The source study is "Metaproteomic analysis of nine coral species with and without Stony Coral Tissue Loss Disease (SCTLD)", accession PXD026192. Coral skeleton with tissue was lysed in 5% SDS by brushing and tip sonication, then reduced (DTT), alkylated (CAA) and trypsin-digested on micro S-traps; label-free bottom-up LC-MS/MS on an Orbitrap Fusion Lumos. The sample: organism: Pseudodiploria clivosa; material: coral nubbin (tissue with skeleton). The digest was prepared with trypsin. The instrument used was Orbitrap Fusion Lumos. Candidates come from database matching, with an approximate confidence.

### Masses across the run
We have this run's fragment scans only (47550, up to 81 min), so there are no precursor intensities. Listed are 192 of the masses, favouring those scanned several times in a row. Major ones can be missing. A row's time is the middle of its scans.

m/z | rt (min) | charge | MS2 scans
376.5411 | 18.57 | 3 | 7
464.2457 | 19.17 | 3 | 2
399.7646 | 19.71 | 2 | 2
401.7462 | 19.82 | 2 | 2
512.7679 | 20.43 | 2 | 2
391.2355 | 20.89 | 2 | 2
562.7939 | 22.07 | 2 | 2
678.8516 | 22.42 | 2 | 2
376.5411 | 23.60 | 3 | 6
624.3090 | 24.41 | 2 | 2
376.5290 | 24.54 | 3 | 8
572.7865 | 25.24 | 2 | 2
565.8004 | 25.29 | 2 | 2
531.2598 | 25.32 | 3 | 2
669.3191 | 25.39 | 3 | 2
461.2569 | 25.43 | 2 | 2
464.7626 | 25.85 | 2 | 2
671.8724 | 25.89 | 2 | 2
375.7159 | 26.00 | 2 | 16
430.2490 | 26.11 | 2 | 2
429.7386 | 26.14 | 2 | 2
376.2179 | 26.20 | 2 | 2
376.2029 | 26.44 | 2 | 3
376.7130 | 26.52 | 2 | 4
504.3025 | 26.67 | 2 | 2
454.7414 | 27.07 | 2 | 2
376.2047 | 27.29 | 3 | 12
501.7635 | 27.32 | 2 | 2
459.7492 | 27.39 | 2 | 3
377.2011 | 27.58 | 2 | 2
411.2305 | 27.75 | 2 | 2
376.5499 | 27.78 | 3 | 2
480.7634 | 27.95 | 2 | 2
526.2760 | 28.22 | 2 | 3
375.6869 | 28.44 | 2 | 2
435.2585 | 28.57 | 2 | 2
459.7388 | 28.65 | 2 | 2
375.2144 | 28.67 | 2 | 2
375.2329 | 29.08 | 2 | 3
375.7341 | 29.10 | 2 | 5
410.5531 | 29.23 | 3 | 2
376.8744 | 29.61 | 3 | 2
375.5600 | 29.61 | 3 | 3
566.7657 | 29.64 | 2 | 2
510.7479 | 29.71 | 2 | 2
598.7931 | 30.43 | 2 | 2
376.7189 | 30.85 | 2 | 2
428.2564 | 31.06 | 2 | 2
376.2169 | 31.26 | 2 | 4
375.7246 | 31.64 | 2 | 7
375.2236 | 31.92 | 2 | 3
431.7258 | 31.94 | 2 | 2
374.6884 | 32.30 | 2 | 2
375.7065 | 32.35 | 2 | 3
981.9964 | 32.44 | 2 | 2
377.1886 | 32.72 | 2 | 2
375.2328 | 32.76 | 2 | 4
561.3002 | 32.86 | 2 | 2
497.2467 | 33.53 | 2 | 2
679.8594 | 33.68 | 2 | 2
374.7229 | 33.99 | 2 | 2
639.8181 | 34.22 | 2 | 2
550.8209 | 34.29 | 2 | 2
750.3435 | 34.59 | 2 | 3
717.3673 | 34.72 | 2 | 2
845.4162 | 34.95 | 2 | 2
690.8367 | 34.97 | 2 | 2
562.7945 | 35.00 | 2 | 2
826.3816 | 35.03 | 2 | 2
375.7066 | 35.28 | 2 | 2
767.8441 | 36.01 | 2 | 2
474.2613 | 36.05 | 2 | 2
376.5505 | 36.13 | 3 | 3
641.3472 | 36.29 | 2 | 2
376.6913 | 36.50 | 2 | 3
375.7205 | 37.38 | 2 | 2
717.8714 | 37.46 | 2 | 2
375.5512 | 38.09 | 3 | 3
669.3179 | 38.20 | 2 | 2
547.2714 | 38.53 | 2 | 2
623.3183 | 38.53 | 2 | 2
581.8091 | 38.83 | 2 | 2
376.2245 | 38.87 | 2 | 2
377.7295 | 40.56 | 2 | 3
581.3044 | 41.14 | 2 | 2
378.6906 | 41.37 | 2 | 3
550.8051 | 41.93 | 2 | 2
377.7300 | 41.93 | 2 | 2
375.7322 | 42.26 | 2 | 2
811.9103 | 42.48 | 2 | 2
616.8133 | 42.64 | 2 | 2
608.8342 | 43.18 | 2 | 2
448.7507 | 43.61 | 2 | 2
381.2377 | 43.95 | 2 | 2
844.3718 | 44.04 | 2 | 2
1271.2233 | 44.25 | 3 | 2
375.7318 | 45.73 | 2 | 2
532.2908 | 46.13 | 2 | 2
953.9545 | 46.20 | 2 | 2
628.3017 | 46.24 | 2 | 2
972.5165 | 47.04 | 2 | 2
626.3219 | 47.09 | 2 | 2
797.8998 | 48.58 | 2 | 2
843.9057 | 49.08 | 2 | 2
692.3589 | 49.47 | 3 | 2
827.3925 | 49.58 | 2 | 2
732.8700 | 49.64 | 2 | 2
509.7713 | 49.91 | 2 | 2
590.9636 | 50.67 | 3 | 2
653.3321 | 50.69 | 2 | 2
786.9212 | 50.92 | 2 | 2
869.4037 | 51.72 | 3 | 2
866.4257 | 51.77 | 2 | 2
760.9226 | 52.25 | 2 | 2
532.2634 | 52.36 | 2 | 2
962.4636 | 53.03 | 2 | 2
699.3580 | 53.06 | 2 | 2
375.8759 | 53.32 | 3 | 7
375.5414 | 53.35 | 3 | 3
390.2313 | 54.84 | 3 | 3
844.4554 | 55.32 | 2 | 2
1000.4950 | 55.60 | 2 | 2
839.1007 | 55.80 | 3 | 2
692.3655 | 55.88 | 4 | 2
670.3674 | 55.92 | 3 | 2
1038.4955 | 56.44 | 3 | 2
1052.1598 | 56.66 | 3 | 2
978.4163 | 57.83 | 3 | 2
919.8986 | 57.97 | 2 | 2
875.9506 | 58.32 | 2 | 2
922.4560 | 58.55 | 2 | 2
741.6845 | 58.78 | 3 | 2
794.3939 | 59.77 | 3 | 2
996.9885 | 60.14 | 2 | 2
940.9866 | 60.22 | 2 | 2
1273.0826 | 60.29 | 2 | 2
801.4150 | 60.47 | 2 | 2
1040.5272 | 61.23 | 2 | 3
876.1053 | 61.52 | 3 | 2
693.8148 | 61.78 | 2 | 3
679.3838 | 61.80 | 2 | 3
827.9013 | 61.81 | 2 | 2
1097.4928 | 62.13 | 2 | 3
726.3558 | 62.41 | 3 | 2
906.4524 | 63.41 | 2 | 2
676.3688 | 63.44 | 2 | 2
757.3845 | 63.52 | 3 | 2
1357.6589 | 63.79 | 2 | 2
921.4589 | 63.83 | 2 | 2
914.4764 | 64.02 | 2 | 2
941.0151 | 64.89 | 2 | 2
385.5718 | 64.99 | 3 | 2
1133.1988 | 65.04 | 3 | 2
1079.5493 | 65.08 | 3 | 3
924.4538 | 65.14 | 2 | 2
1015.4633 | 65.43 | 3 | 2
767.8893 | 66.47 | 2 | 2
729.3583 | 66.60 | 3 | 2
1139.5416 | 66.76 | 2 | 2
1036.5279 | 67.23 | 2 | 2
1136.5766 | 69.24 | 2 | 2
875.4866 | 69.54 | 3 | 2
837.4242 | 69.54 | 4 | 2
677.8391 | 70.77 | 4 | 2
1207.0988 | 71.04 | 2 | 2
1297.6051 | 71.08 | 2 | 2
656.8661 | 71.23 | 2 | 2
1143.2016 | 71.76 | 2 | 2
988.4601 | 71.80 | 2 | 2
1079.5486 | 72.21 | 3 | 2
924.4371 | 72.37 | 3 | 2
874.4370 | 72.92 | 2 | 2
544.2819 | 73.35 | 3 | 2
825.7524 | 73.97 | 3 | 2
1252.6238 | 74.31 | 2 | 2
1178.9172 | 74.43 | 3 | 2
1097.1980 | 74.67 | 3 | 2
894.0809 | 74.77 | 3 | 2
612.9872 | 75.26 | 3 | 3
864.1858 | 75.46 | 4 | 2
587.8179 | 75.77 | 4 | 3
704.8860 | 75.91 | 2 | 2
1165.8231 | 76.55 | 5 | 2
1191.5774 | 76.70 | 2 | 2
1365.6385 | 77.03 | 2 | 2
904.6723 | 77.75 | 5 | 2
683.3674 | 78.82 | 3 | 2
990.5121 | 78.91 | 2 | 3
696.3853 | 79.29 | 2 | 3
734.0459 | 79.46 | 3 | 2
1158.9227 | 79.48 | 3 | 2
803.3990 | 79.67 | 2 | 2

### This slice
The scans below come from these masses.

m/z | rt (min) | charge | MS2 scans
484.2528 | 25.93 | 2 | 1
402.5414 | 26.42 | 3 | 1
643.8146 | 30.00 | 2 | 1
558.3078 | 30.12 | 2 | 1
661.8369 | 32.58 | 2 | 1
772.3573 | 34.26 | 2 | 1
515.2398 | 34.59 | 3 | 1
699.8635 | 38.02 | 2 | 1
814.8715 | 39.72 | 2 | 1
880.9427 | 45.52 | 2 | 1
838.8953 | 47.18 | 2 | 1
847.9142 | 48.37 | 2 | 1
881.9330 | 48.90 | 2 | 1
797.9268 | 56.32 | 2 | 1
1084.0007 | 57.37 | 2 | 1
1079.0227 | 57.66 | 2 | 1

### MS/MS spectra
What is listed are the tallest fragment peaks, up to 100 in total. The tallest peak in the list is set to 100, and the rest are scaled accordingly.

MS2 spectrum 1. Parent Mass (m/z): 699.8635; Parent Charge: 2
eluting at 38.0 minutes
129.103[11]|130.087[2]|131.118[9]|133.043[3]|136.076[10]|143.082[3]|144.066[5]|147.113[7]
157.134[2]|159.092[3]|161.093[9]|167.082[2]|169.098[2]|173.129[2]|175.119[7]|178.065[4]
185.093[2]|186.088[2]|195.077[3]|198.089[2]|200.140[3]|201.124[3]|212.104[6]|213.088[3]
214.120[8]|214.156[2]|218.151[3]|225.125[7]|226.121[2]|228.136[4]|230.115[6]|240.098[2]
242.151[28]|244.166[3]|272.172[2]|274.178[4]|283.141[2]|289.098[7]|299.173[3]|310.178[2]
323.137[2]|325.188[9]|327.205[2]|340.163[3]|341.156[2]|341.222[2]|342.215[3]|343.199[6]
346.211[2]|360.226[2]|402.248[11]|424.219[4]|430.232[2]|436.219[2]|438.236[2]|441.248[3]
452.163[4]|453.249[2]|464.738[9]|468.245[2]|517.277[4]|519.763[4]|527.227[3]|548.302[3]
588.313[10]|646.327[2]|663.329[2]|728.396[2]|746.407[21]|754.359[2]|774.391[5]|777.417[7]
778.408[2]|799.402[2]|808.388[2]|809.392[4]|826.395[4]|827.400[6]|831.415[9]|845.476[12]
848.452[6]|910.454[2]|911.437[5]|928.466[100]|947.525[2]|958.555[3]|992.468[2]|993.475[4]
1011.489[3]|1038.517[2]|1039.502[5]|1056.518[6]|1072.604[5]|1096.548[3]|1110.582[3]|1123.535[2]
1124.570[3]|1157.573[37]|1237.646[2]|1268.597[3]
Suggested sequence: IQTQPGWAN(deam)NLR
Reliability: very high, 98%
Alternative assignments: none
Matched peaks:
y1 +R 175.119
y3 +NL 402.248
y4 +N(deam) 517.277
y5 +A 588.313
y6 +W 774.391
y7 +G 831.415
y8 +P 928.466
y8^2+ 464.738
y9 +Q 1056.518
y10 +T 1157.573
b2 +IQ 242.151
b3 +T 343.199
y8-NH3 911.437
y9-NH3 1039.502
y11-NH3 1268.597
b2-NH3 225.125
b3-H2O 325.188
b4-H2O 453.249
a2 214.156
internal-NL-CO 200.140
internal-QT-H2O 212.104
internal-QP 226.121
internal-NL 228.136
internal-QT 230.115
internal-QPG 283.141
internal-PGWAN(deam) 527.227
imm W 159.092

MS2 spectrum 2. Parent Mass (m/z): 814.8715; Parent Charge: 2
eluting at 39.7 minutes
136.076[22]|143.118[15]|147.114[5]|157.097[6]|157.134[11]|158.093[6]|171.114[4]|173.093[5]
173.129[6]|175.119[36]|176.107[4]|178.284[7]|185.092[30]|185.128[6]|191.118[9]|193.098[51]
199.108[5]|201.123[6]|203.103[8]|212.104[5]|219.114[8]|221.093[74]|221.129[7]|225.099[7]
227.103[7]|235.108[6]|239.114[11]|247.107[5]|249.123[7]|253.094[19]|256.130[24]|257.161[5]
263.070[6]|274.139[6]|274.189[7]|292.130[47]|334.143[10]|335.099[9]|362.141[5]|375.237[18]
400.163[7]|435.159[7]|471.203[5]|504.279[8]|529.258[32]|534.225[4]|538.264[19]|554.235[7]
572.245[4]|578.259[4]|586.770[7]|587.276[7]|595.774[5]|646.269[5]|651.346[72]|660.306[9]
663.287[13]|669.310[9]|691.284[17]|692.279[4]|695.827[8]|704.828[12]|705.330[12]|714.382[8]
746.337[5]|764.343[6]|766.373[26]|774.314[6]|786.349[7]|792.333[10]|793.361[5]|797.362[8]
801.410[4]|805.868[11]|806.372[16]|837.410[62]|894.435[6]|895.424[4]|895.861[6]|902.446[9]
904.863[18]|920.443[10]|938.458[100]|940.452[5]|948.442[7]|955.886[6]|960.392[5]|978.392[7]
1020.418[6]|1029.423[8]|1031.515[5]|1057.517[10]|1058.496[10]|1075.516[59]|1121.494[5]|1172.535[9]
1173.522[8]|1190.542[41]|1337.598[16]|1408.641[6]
Suggested sequence: GYAFN(deam)HTADFETVR
Reliability: very high, 99%
Alternative assignments: none
Matched peaks:
y1 +R 175.119
y2 +V 274.189
y3 +T 375.237
y4 +E 504.279
y5 +F 651.346
y6 +D 766.373
y7 +A 837.410
y8 +T 938.458
y9 +H 1075.516
y9^2+ 538.264
y10 +N(deam) 1190.542
y10^2+ 595.774
y11 +F 1337.598
y11^2+ 669.310
y12 +A 1408.641
y12^2+ 704.828
y13^2+ +Y 786.349
b2 +GY 221.093
b3 +A 292.130
b6 +FN(deam)H 691.284
b7 +T 792.333
b9 +AD 978.392
y1-NH3 158.093
y2-NH3 257.161
y8-H2O 920.443
y9-H2O 1057.517
y9-NH3 1058.496
y9-H2O^2+ 529.258
y10-H2O 1172.535
y10-NH3 1173.522
y10-H2O^2+ 586.770
y11-H2O^2+ 660.306
y12-H2O^2+ 695.827
b7-H2O 774.314
b9-H2O 960.392
a2 193.098
a6 663.287
parent-H2O^2+ 805.868
internal-TA 173.093
internal-TV-CO 173.129
internal-AF-CO 191.118
internal-TV 201.123
internal-AF 219.114
internal-N(deam)H-CO 225.099
internal-YA 235.108
internal-HT 239.114
internal-N(deam)H 253.094
internal-AFN(deam) 334.143
internal-FN(deam)H 400.163
internal-AFN(deam)H 471.203
imm Y 136.076
y10-H2O^2+ iso1 587.276
y12^2+ iso1 705.330
parent-H2O^2+ iso1 806.372

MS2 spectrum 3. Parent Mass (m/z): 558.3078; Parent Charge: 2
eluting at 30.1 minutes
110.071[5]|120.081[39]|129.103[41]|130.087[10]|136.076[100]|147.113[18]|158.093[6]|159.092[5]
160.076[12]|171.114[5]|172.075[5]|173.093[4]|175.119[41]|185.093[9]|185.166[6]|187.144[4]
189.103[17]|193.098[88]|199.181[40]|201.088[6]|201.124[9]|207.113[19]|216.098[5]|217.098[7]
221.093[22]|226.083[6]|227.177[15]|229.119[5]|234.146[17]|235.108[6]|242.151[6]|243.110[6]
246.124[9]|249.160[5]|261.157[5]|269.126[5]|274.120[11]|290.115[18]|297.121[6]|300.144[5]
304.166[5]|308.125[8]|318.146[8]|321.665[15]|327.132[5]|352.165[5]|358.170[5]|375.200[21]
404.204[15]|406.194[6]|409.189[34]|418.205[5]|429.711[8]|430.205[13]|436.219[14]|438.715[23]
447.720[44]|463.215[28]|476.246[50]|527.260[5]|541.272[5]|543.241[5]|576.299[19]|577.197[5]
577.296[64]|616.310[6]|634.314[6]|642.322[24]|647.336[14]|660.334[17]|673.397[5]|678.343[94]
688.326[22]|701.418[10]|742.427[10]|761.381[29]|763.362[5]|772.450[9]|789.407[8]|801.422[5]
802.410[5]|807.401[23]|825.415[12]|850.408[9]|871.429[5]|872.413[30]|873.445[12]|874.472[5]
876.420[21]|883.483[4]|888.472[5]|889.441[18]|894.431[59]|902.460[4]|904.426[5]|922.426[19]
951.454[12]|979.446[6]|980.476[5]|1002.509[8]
Suggested sequence: LLQNALGGN(deam)SK
Reliability: high, 95%
Alternative assignments: none
Matched peaks:
y1 +K 147.113
y2 +S 234.146
y4 +GN(deam) 406.194
y5 +G 463.215
y6 +L 576.299
y7 +A 647.336
y8 +N 761.381
y9 +Q 889.441
b2 +LL 227.177
y1-H2O 129.103
y1-NH3 130.087
y9-H2O 871.429
y9-NH3 872.413
y9-H2O^2+ 436.219
a2 199.181

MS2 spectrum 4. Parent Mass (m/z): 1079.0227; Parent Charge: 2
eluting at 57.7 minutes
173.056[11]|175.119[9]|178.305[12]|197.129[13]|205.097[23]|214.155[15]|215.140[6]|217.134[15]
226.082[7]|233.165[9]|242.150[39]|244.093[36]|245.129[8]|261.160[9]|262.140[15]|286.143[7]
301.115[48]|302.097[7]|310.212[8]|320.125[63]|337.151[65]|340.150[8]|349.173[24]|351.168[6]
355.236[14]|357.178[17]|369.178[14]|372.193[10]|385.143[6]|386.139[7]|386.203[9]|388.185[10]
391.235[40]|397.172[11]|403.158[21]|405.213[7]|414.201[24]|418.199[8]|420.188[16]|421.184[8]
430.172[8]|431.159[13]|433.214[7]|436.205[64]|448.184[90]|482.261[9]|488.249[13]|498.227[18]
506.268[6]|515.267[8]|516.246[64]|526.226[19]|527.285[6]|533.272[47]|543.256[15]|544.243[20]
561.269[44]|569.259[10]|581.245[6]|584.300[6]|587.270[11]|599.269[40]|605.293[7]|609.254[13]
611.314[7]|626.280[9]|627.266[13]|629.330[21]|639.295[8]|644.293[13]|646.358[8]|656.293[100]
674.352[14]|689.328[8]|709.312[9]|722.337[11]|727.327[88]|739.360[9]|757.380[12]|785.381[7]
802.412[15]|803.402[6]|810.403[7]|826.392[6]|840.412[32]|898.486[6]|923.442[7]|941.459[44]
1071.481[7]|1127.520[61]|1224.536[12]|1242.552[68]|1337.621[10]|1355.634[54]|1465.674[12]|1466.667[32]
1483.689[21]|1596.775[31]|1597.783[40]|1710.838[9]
Suggested sequence: FGDQILQIDGETLAGYSSDK
Reliability: very high, 99%
Alternative assignments: none
Matched peaks:
y2 +DK 262.140
y3 +S 349.173
y4 +S 436.205
y5 +Y 599.269
y6 +G 656.293
y7 +A 727.327
y8 +L 840.412
y9 +T 941.459
y11 +GE 1127.520
y12 +D 1242.552
y13 +I 1355.634
y14 +Q 1483.689
y15 +L 1596.775
b2 +FG 205.097
b3 +D 320.125
b4 +Q 448.184
b5 +I 561.269
b6 +L 674.352
b7 +Q 802.412
y4-H2O 418.199
y7-H2O 709.312
y9-H2O 923.442
y12-H2O 1224.536
y13-H2O 1337.621
y14-H2O 1465.674
y14-NH3 1466.667
b4-H2O 430.172
b4-NH3 431.159
b5-H2O 543.256
b5-NH3 544.243
b7-NH3 785.381
a4 420.188
a5 533.272
a6 646.358
internal-GD 173.056
internal-TL-H2O 197.129
internal-QI-CO 214.155
internal-TL 215.140
internal-QI 242.150
internal-DQ 244.093
internal-IDG 286.143
internal-GDQ 301.115
internal-DGE 302.097
internal-QIL 355.236
internal-DQI 357.178
internal-LAGY 405.213
internal-GDQI 414.201
y15 iso1 1597.783

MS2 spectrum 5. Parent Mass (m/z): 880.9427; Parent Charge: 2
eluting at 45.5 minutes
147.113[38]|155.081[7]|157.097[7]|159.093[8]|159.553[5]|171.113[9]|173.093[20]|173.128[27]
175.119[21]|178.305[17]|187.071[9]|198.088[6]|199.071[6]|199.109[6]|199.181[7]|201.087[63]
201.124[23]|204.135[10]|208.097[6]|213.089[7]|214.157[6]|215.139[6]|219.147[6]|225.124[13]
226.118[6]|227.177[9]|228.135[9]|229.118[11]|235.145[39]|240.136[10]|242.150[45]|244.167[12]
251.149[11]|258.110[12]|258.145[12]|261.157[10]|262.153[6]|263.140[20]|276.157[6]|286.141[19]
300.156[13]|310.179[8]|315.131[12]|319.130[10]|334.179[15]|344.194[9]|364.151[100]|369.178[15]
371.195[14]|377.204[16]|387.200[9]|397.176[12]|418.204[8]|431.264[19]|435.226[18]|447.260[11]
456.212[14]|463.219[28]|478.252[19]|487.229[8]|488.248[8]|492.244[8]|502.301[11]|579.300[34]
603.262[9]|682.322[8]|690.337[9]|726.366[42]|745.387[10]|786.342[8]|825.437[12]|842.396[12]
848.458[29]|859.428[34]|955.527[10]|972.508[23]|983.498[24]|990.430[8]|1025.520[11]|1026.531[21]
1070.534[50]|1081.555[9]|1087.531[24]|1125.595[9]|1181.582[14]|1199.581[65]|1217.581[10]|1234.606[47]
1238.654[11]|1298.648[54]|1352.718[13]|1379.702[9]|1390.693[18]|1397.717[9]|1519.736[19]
Suggested sequence: IQEGVFDINNEANGIK
Reliability: very high, 99%
Alternative assignments: none
Matched peaks:
y1 +K 147.113
y4 +NGI 431.264
y5 +A 502.301
y7 +NE 745.387
y8 +N 859.428
y9 +I 972.508
y10 +D 1087.531
y11 +F 1234.606
y13 +GV 1390.693
y14 +E 1519.736
b2 +IQ 242.150
b3 +E 371.195
y8-NH3 842.396
y9-NH3^2+ 478.252
y11-NH3 1217.581
b2-NH3 225.124
a2 214.157
internal-EGV 286.141
internal-QEG 315.131

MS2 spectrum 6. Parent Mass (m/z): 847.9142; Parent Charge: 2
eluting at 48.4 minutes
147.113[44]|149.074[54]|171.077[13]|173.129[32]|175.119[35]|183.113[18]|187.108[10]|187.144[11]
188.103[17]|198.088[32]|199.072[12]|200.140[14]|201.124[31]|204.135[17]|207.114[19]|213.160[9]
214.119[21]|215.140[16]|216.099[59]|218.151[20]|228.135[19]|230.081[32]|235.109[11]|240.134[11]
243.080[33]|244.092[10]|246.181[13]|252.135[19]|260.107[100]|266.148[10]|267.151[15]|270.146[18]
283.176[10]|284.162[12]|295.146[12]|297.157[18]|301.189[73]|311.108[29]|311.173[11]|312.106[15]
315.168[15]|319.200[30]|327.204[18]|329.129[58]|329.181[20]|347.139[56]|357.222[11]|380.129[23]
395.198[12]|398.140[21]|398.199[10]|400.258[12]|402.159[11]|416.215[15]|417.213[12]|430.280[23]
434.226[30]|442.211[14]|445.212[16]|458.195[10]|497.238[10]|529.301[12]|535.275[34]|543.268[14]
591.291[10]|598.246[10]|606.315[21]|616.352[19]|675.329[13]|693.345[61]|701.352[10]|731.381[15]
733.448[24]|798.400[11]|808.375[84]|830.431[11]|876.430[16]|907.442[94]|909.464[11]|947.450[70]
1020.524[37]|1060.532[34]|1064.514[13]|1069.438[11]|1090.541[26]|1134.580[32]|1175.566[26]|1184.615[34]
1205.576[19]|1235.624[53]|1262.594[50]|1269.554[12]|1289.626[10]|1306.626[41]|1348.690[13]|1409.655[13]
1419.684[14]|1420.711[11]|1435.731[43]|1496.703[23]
Suggested sequence: no confident match

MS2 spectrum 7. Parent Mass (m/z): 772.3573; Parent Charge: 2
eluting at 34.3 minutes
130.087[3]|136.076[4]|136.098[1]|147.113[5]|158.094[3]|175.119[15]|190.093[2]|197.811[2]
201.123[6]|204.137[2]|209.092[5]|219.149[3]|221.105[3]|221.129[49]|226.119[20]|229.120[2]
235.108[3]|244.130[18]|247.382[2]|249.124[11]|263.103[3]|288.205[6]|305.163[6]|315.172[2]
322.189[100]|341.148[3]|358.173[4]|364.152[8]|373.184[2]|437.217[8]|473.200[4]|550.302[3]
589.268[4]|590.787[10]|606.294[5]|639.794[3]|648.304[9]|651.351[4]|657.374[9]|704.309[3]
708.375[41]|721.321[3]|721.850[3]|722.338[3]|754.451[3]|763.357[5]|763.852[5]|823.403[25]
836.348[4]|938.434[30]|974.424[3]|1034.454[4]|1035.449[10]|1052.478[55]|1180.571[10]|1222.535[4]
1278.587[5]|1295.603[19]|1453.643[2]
Suggested sequence: TFDKNDDGTIDFR
Reliability: very high, 99%
Alternative assignments: none
Matched peaks:
y1 +R 175.119
y2 +F 322.189
y3 +D 437.217
y4 +I 550.302
y5 +T 651.351
y6 +G 708.375
y7 +D 823.403
y8 +D 938.434
y9 +N 1052.478
y10 +K 1180.571
y10^2+ 590.787
y11 +D 1295.603
y11^2+ 648.304
b2 +TF 249.124
b3 +D 364.152
b5 +KN 606.294
b6 +D 721.321
b7 +D 836.348
b11 1222.535
y1-NH3 158.094
y2-NH3 305.163
y9-H2O 1034.454
y9-NH3 1035.449
y11-NH3 1278.587
y11-NH3^2+ 639.794
b5-NH3 589.268
a2 221.129
parent-H2O^2+ 763.357
parent-NH3^2+ 763.852
internal-ID-CO 201.123
internal-ID 229.120
internal-FD-CO 235.108
internal-DK 244.130
internal-FD 263.103
internal-DKN 358.173
internal-DKND 473.200

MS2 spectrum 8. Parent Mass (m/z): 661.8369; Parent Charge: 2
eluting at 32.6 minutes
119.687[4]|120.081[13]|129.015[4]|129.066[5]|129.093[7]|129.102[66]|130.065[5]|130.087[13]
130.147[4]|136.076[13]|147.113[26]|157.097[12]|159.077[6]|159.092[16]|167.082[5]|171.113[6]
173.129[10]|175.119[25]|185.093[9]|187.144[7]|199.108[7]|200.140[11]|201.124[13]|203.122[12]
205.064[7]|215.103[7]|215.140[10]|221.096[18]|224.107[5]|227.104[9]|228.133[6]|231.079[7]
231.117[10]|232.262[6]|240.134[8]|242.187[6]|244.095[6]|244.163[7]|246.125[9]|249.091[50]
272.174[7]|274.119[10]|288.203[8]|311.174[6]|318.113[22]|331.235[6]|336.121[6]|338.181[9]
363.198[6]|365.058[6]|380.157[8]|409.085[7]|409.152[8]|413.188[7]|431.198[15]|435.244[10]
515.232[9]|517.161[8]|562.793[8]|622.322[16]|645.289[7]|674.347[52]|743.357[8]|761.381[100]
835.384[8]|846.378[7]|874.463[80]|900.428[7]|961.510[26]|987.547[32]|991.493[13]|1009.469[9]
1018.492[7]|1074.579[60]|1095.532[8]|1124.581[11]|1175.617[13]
Suggested sequence: M(ox)TSLLSPTATER
Reliability: very high, 99%
Alternative assignments: none
Matched peaks:
y1 +R 175.119
y6 674.347
y7 +S 761.381
y8 +L 874.463
y9 +L 987.547
y10 +S 1074.579
y11 +T 1175.617
b2 +M(ox)T 249.091
b3 +S 336.121
b2-CH4SO 185.093
b2-H2O 231.079
b3-H2O 318.113
b4-H2O 431.198
a2 221.096
internal-PT-CO 171.113
internal-SL-CO 173.129
internal-PT 199.108
internal-SL 201.124

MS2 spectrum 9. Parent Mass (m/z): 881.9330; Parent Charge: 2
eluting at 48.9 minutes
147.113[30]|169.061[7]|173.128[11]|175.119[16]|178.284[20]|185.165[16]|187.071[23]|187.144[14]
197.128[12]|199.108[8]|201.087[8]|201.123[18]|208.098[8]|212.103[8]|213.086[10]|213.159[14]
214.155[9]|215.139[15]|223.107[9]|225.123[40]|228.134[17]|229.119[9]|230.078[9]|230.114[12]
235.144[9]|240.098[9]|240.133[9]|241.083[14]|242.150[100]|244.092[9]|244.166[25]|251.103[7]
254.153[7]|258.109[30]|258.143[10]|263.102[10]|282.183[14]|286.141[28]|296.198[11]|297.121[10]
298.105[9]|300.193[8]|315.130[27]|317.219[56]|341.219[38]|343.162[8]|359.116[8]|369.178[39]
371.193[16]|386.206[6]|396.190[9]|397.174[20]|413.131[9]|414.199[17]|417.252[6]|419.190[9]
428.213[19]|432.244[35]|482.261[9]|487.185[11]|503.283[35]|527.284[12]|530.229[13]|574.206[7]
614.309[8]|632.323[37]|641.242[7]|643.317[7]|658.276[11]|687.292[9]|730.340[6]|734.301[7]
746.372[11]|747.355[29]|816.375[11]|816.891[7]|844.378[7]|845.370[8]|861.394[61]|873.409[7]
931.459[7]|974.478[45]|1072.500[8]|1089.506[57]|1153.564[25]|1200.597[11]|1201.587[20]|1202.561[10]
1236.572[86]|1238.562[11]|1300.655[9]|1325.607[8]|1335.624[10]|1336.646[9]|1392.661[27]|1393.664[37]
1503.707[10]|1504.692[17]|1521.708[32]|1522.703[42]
Against scan 5, this peptide measures about 1.98 Da heavier. Recurring here: scan 5's b2, b3 and y1. Moved by the same mass: scan 5's y7 to 747.355, y8 to 861.394, y9 to 974.478, y10 to 1089.506, y11 to 1236.572.
Suggested sequence: IQEGVFDINN(deam)EAN(deam)GIK
Reliability: high, 90%
Alternative assignments: IQEGVFDIN(deam)NEAN(deam)GIK, very low, 5%
The fragments leave the site open.
Matched peaks, taking the likeliest candidate:
y1 +K 147.113
y3 +GI 317.219
y4 +N(deam) 432.244
y5 +A 503.283
y6 +E 632.323
y7 +N(deam) 747.355
y8 +N 861.394
y9 +I 974.478
y10 +D 1089.506
y11 +F 1236.572
y13 +GV 1392.661
y14 +E 1521.708
b2 +IQ 242.150
b3 +E 371.193
b4 +G 428.213
b5 +V 527.284
y3-NH3 300.193
y6-H2O 614.309
y8-NH3 844.378
y14-H2O 1503.707
y14-NH3 1504.692
y15-H2O^2+ 816.375
b2-NH3 225.123
a2 214.155
parent-NH3^2+ 873.409
internal-EG-H2O 169.061
internal-EG 187.071
internal-EA 201.087
internal-DI-CO 201.123
internal-IN 228.134
internal-DI 229.119
internal-NN(deam) 230.078
internal-QE-CO 230.114
internal-QE-H2O 240.098
internal-AN(deam)G 244.092
internal-QE 258.109
internal-FD 263.102
internal-EGV 286.141
internal-QEG-H2O 297.121
internal-QEG 315.130
internal-DIN 343.162
internal-QEGV 414.199
internal-GVFD 419.190
y13 iso1 1393.664
y14 iso1 1522.703

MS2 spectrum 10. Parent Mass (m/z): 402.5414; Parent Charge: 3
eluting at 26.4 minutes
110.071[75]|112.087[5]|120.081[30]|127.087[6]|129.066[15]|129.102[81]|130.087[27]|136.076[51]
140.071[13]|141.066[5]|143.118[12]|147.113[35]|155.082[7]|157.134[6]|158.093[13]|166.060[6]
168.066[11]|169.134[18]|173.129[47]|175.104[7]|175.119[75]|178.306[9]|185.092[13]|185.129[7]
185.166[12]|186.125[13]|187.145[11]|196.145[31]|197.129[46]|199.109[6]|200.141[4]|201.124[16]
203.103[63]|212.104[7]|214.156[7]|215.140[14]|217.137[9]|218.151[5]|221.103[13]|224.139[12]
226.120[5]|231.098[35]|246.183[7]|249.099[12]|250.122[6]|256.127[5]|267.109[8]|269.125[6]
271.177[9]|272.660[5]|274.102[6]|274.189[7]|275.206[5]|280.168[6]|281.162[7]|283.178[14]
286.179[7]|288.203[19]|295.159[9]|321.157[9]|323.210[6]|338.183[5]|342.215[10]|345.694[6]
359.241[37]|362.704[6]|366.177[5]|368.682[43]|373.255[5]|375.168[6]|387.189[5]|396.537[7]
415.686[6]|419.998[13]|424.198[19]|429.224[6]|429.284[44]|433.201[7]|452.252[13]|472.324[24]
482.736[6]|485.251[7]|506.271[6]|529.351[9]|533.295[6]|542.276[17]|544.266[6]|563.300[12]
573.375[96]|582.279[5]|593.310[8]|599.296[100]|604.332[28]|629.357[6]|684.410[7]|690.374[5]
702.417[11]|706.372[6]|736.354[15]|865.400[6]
Suggested sequence: QIVEHGGFYR
Reliability: very high, 99%
Alternative assignments: none
Matched peaks:
y1 +R 175.119
y2 +Y 338.183
y3 +F 485.251
y4 +G 542.276
y5 +G 599.296
y6 +H 736.354
y6^2+ 368.682
y7 +E 865.400
y7^2+ 433.201
y8^2+ +V 482.736
y1-NH3 158.093
y2-NH3 321.157
y7-H2O^2+ 424.198
b2-H2O 224.139
b3-H2O 323.210
b4-H2O 452.252
b5-H2O^2+ 295.159
a2 214.156
parent-H2O^3+ 396.537
internal-VEH 366.177
imm H 110.071
imm R-NH3 112.087
imm F 120.081
imm Y 136.076

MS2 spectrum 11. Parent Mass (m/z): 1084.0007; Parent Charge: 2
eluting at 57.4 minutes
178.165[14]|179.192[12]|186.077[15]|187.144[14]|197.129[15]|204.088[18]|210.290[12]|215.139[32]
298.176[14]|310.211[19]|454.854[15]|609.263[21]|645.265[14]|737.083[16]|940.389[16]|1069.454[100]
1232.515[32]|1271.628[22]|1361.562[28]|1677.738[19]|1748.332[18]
Suggested sequence: LTLTYDVEYPESFSEN(deam)MK
Reliability: moderate, 75%
Alternative assignments: none
Matched peaks:
y5 609.263
y9 1069.454
y10 +Y 1232.515
y11 +E 1361.562
b2 +LT 215.139
b2-H2O 197.129
b3-H2O 310.211
a2 187.144

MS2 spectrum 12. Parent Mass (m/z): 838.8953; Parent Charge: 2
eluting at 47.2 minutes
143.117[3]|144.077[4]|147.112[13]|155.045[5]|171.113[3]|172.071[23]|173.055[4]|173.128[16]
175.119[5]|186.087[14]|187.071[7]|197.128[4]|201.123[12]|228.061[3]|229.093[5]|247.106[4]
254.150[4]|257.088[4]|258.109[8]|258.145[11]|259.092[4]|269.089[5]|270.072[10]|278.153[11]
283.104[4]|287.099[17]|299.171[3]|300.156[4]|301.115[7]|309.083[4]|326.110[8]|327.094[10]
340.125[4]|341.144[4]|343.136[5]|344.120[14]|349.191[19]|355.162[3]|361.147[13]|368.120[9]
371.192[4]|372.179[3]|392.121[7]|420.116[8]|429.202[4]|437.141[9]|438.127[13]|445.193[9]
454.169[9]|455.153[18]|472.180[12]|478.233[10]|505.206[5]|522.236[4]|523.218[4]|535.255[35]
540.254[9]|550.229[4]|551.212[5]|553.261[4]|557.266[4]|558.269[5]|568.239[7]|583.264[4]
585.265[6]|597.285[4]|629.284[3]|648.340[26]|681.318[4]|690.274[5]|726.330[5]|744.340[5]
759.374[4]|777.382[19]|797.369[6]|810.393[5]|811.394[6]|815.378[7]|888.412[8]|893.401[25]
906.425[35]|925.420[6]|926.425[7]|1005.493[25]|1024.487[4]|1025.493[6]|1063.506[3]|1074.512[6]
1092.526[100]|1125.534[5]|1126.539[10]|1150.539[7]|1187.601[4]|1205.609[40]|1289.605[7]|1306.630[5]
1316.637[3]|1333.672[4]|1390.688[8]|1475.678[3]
Suggested sequence: NGDGQISVEELGEAMK
Reliability: very high, 99%
Alternative assignments: none
Matched peaks:
y1 +K 147.112
y2 +M 278.153
y3 +A 349.191
y4 +E 478.233
y5 +G 535.255
y6 +L 648.340
y7 +E 777.382
y8 +E 906.425
y9 +V 1005.493
y10 +S 1092.526
y11 +I 1205.609
y12 +Q 1333.672
y13 +G 1390.688
b2 +NG 172.071
b3 +D 287.099
b4 +G 344.120
b5 +Q 472.180
b6 +I 585.265
y7-H2O 759.374
y8-H2O 888.412
y10-H2O 1074.512
y11-H2O 1187.601
y12-NH3 1316.637
b2-NH3 155.045
b3-H2O 269.089
b3-NH3 270.072
b4-H2O 326.110
b4-NH3 327.094
b5-H2O 454.169
b5-NH3 455.153
b6-NH3 568.239
a2 144.077
a6 557.266
internal-LG-CO 143.117
internal-LG 171.113
internal-GD 173.055
internal-GQ 186.087
internal-GE 187.071
internal-GEA 258.109
internal-EE 259.092
internal-GQI 299.171
internal-ELG 300.156
internal-DGQ 301.115
internal-LGEA 371.192
internal-EEL 372.179
internal-SVEE 445.193
Apparently also in the isolation window: SLGEYTVDQVYGGMR, charge 2, m/z 837.90; its peaks: y1 175.119, b2 201.123, b3 258.145, y5 583.264, y7 810.393, y8 925.420, y9 1024.487, y10 1125.534

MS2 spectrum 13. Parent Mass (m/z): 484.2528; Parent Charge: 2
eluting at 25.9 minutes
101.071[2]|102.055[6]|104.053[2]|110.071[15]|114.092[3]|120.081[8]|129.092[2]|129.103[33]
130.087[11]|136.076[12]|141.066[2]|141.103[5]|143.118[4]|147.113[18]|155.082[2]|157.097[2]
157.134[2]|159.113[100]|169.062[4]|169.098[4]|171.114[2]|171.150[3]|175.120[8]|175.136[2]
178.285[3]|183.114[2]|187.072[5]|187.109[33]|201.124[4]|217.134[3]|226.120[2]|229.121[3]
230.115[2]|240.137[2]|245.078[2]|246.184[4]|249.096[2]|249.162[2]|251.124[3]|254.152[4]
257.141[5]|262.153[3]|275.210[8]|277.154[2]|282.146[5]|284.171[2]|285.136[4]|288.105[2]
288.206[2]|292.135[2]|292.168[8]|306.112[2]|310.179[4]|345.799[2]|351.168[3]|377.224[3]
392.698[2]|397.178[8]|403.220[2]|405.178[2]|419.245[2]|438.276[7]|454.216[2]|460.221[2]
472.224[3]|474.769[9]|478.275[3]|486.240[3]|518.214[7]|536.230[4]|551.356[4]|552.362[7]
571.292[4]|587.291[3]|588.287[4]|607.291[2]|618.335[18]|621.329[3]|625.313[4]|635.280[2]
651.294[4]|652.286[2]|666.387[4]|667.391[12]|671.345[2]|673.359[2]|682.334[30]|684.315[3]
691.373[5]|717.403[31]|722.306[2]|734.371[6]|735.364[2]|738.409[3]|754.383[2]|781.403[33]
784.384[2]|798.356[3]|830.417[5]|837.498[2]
Suggested sequence: SVVGM(ox)TMVK
Reliability: very high, 99%
Alternative assignments: none
Matched peaks:
y1 +K 147.113
y2 +V 246.184
y3 +M 377.224
y4 +T 478.275
y5 +M(ox) 625.313
y6 +G 682.334
y7 +V 781.403
b2 +SV 187.109
y1-H2O 129.103
y1-NH3 130.087
y6-CH4SO 618.335
y7-CH4SO 717.403
b2-H2O 169.098
b5-H2O 472.224
a2 159.113
internal-GM(ox)T-H2O 288.105
internal-GM(ox)T 306.112
imm M 104.053

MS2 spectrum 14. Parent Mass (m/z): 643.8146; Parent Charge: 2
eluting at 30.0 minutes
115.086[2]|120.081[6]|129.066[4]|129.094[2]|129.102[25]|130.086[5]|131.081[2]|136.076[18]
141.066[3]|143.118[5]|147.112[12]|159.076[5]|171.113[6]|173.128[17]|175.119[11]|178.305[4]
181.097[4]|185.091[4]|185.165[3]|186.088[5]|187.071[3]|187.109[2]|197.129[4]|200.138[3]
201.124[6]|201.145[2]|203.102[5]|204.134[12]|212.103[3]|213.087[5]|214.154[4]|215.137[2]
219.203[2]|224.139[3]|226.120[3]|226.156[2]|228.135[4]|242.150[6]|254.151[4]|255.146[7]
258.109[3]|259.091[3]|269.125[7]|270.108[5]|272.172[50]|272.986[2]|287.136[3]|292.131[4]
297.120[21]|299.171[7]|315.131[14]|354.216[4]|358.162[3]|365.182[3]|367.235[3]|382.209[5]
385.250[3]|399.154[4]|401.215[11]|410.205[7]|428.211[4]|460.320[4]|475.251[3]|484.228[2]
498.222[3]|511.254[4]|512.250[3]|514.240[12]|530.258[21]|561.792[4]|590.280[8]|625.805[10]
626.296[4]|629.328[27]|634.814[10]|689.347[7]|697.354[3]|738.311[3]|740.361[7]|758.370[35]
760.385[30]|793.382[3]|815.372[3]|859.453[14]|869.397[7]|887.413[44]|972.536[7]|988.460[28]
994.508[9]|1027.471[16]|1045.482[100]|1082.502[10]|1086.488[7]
Suggested sequence: unassigned

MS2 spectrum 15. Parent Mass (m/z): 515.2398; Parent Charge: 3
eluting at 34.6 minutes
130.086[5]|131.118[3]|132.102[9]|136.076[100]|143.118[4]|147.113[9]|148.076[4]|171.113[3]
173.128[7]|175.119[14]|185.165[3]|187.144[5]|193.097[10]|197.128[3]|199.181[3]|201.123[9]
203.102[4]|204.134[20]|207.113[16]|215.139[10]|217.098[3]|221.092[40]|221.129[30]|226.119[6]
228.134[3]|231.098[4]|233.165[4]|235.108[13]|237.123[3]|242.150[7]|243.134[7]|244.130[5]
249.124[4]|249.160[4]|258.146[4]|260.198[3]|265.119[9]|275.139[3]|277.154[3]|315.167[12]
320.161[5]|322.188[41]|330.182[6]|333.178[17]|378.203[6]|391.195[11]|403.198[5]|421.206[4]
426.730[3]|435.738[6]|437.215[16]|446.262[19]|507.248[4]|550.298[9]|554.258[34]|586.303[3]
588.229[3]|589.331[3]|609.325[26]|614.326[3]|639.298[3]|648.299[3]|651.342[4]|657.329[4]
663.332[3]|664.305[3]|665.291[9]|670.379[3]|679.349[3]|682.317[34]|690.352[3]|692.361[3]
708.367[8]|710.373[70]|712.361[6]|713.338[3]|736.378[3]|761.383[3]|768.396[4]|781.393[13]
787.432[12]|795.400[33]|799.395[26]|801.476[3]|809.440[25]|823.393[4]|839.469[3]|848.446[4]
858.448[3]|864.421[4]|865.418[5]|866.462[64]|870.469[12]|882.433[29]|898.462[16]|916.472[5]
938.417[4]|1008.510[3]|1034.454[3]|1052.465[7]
Same neutral mass as scan 7, in a different charge state and at about the same time. Recurring here: scan 7's y3, y4, y5, y6, y7, y8, y9 and y11^2+.
Suggested sequence: TFDKNDDGTIDFR
Reliability: very high, 99%
Alternative assignments: none
Matched peaks:
y1 +R 175.119
y2 +F 322.188
y3 +D 437.215
y4 +I 550.298
y5 +T 651.342
y6 +G 708.367
y7 +D 823.393
y8 +D 938.417
y9 +N 1052.465
y11^2+ +DK 648.299
b2 +TF 249.124
b10^2+ 554.258
y6-H2O 690.352
y7-H2O^2+ 403.198
y9-H2O 1034.454
y11-H2O^2+ 639.298
a2 221.129

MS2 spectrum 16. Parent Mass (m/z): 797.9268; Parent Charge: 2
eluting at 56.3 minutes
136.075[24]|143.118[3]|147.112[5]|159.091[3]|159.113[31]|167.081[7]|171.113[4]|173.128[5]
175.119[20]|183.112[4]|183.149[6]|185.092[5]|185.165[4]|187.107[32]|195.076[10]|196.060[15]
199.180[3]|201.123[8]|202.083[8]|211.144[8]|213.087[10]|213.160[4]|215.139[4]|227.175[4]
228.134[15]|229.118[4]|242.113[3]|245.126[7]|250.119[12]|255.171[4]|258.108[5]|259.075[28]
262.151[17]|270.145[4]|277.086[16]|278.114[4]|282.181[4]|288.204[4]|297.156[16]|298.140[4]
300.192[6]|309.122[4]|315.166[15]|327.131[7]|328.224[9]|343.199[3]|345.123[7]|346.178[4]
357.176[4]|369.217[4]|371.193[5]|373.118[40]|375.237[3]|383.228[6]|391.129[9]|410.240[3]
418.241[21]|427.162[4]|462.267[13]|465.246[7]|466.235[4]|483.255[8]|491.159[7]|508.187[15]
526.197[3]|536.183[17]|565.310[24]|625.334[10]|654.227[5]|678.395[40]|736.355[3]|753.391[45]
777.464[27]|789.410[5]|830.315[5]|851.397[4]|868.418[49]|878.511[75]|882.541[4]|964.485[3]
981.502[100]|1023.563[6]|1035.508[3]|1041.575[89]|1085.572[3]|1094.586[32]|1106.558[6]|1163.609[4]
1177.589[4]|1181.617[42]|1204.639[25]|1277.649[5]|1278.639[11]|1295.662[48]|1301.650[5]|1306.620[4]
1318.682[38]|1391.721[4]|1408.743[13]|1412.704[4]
Suggested sequence: SVINSIIDQYSISR
Reliability: very high, 99%
Alternative assignments: none
Matched peaks:
y1 +R 175.119
y2 +S 262.151
y3 +I 375.237
y4 +S 462.267
y5 +Y 625.334
y6 +Q 753.391
y7 +D 868.418
y8 +I 981.502
y9 +I 1094.586
y10 +S 1181.617
y11 +N 1295.662
y12 +I 1408.743
b2 +SV 187.107
b3 +I 300.192
y2-NH3 245.126
y7-NH3 851.397
y10-H2O 1163.609
y11-H2O 1277.649
y11-NH3 1278.639
y12-NH3 1391.721
b3-H2O 282.181
b5-H2O 483.255
a2 159.113
parent-NH3^2+ 789.410
internal-SI-CO 173.128
internal-SI-H2O 183.112
internal-VI-CO 185.165
internal-II-CO 199.180
internal-SI 201.123
internal-NS 202.083
internal-VI 213.160
internal-II 227.175
internal-IN 228.134
internal-ID 229.118
internal-INS-H2O 297.156
internal-INS 315.166
internal-IDQ 357.176
imm Y 136.075

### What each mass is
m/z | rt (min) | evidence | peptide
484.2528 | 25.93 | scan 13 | SVVGM(ox)TMVK
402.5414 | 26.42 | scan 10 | QIVEHGGFYR
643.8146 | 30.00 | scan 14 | unknown
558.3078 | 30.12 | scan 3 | LLQNALGGN(deam)SK
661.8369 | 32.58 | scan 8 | M(ox)TSLLSPTATER
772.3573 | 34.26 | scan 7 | TFDKNDDGTIDFR
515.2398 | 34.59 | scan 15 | TFDKNDDGTIDFR
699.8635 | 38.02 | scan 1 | IQTQPGWAN(deam)NLR
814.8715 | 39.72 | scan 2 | GYAFN(deam)HTADFETVR
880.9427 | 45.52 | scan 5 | IQEGVFDINNEANGIK
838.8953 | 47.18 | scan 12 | NGDGQISVEELGEAMK
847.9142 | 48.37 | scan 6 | unknown
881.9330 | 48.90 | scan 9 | IQEGVFDINN(deam)EAN(deam)GIK (site uncertain)
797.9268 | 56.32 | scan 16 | SVINSIIDQYSISR
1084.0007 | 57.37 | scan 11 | LTLTYDVEYPESFSEN(deam)MK (uncertain)
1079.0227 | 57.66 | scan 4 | FGDQILQIDGETLAGYSSDK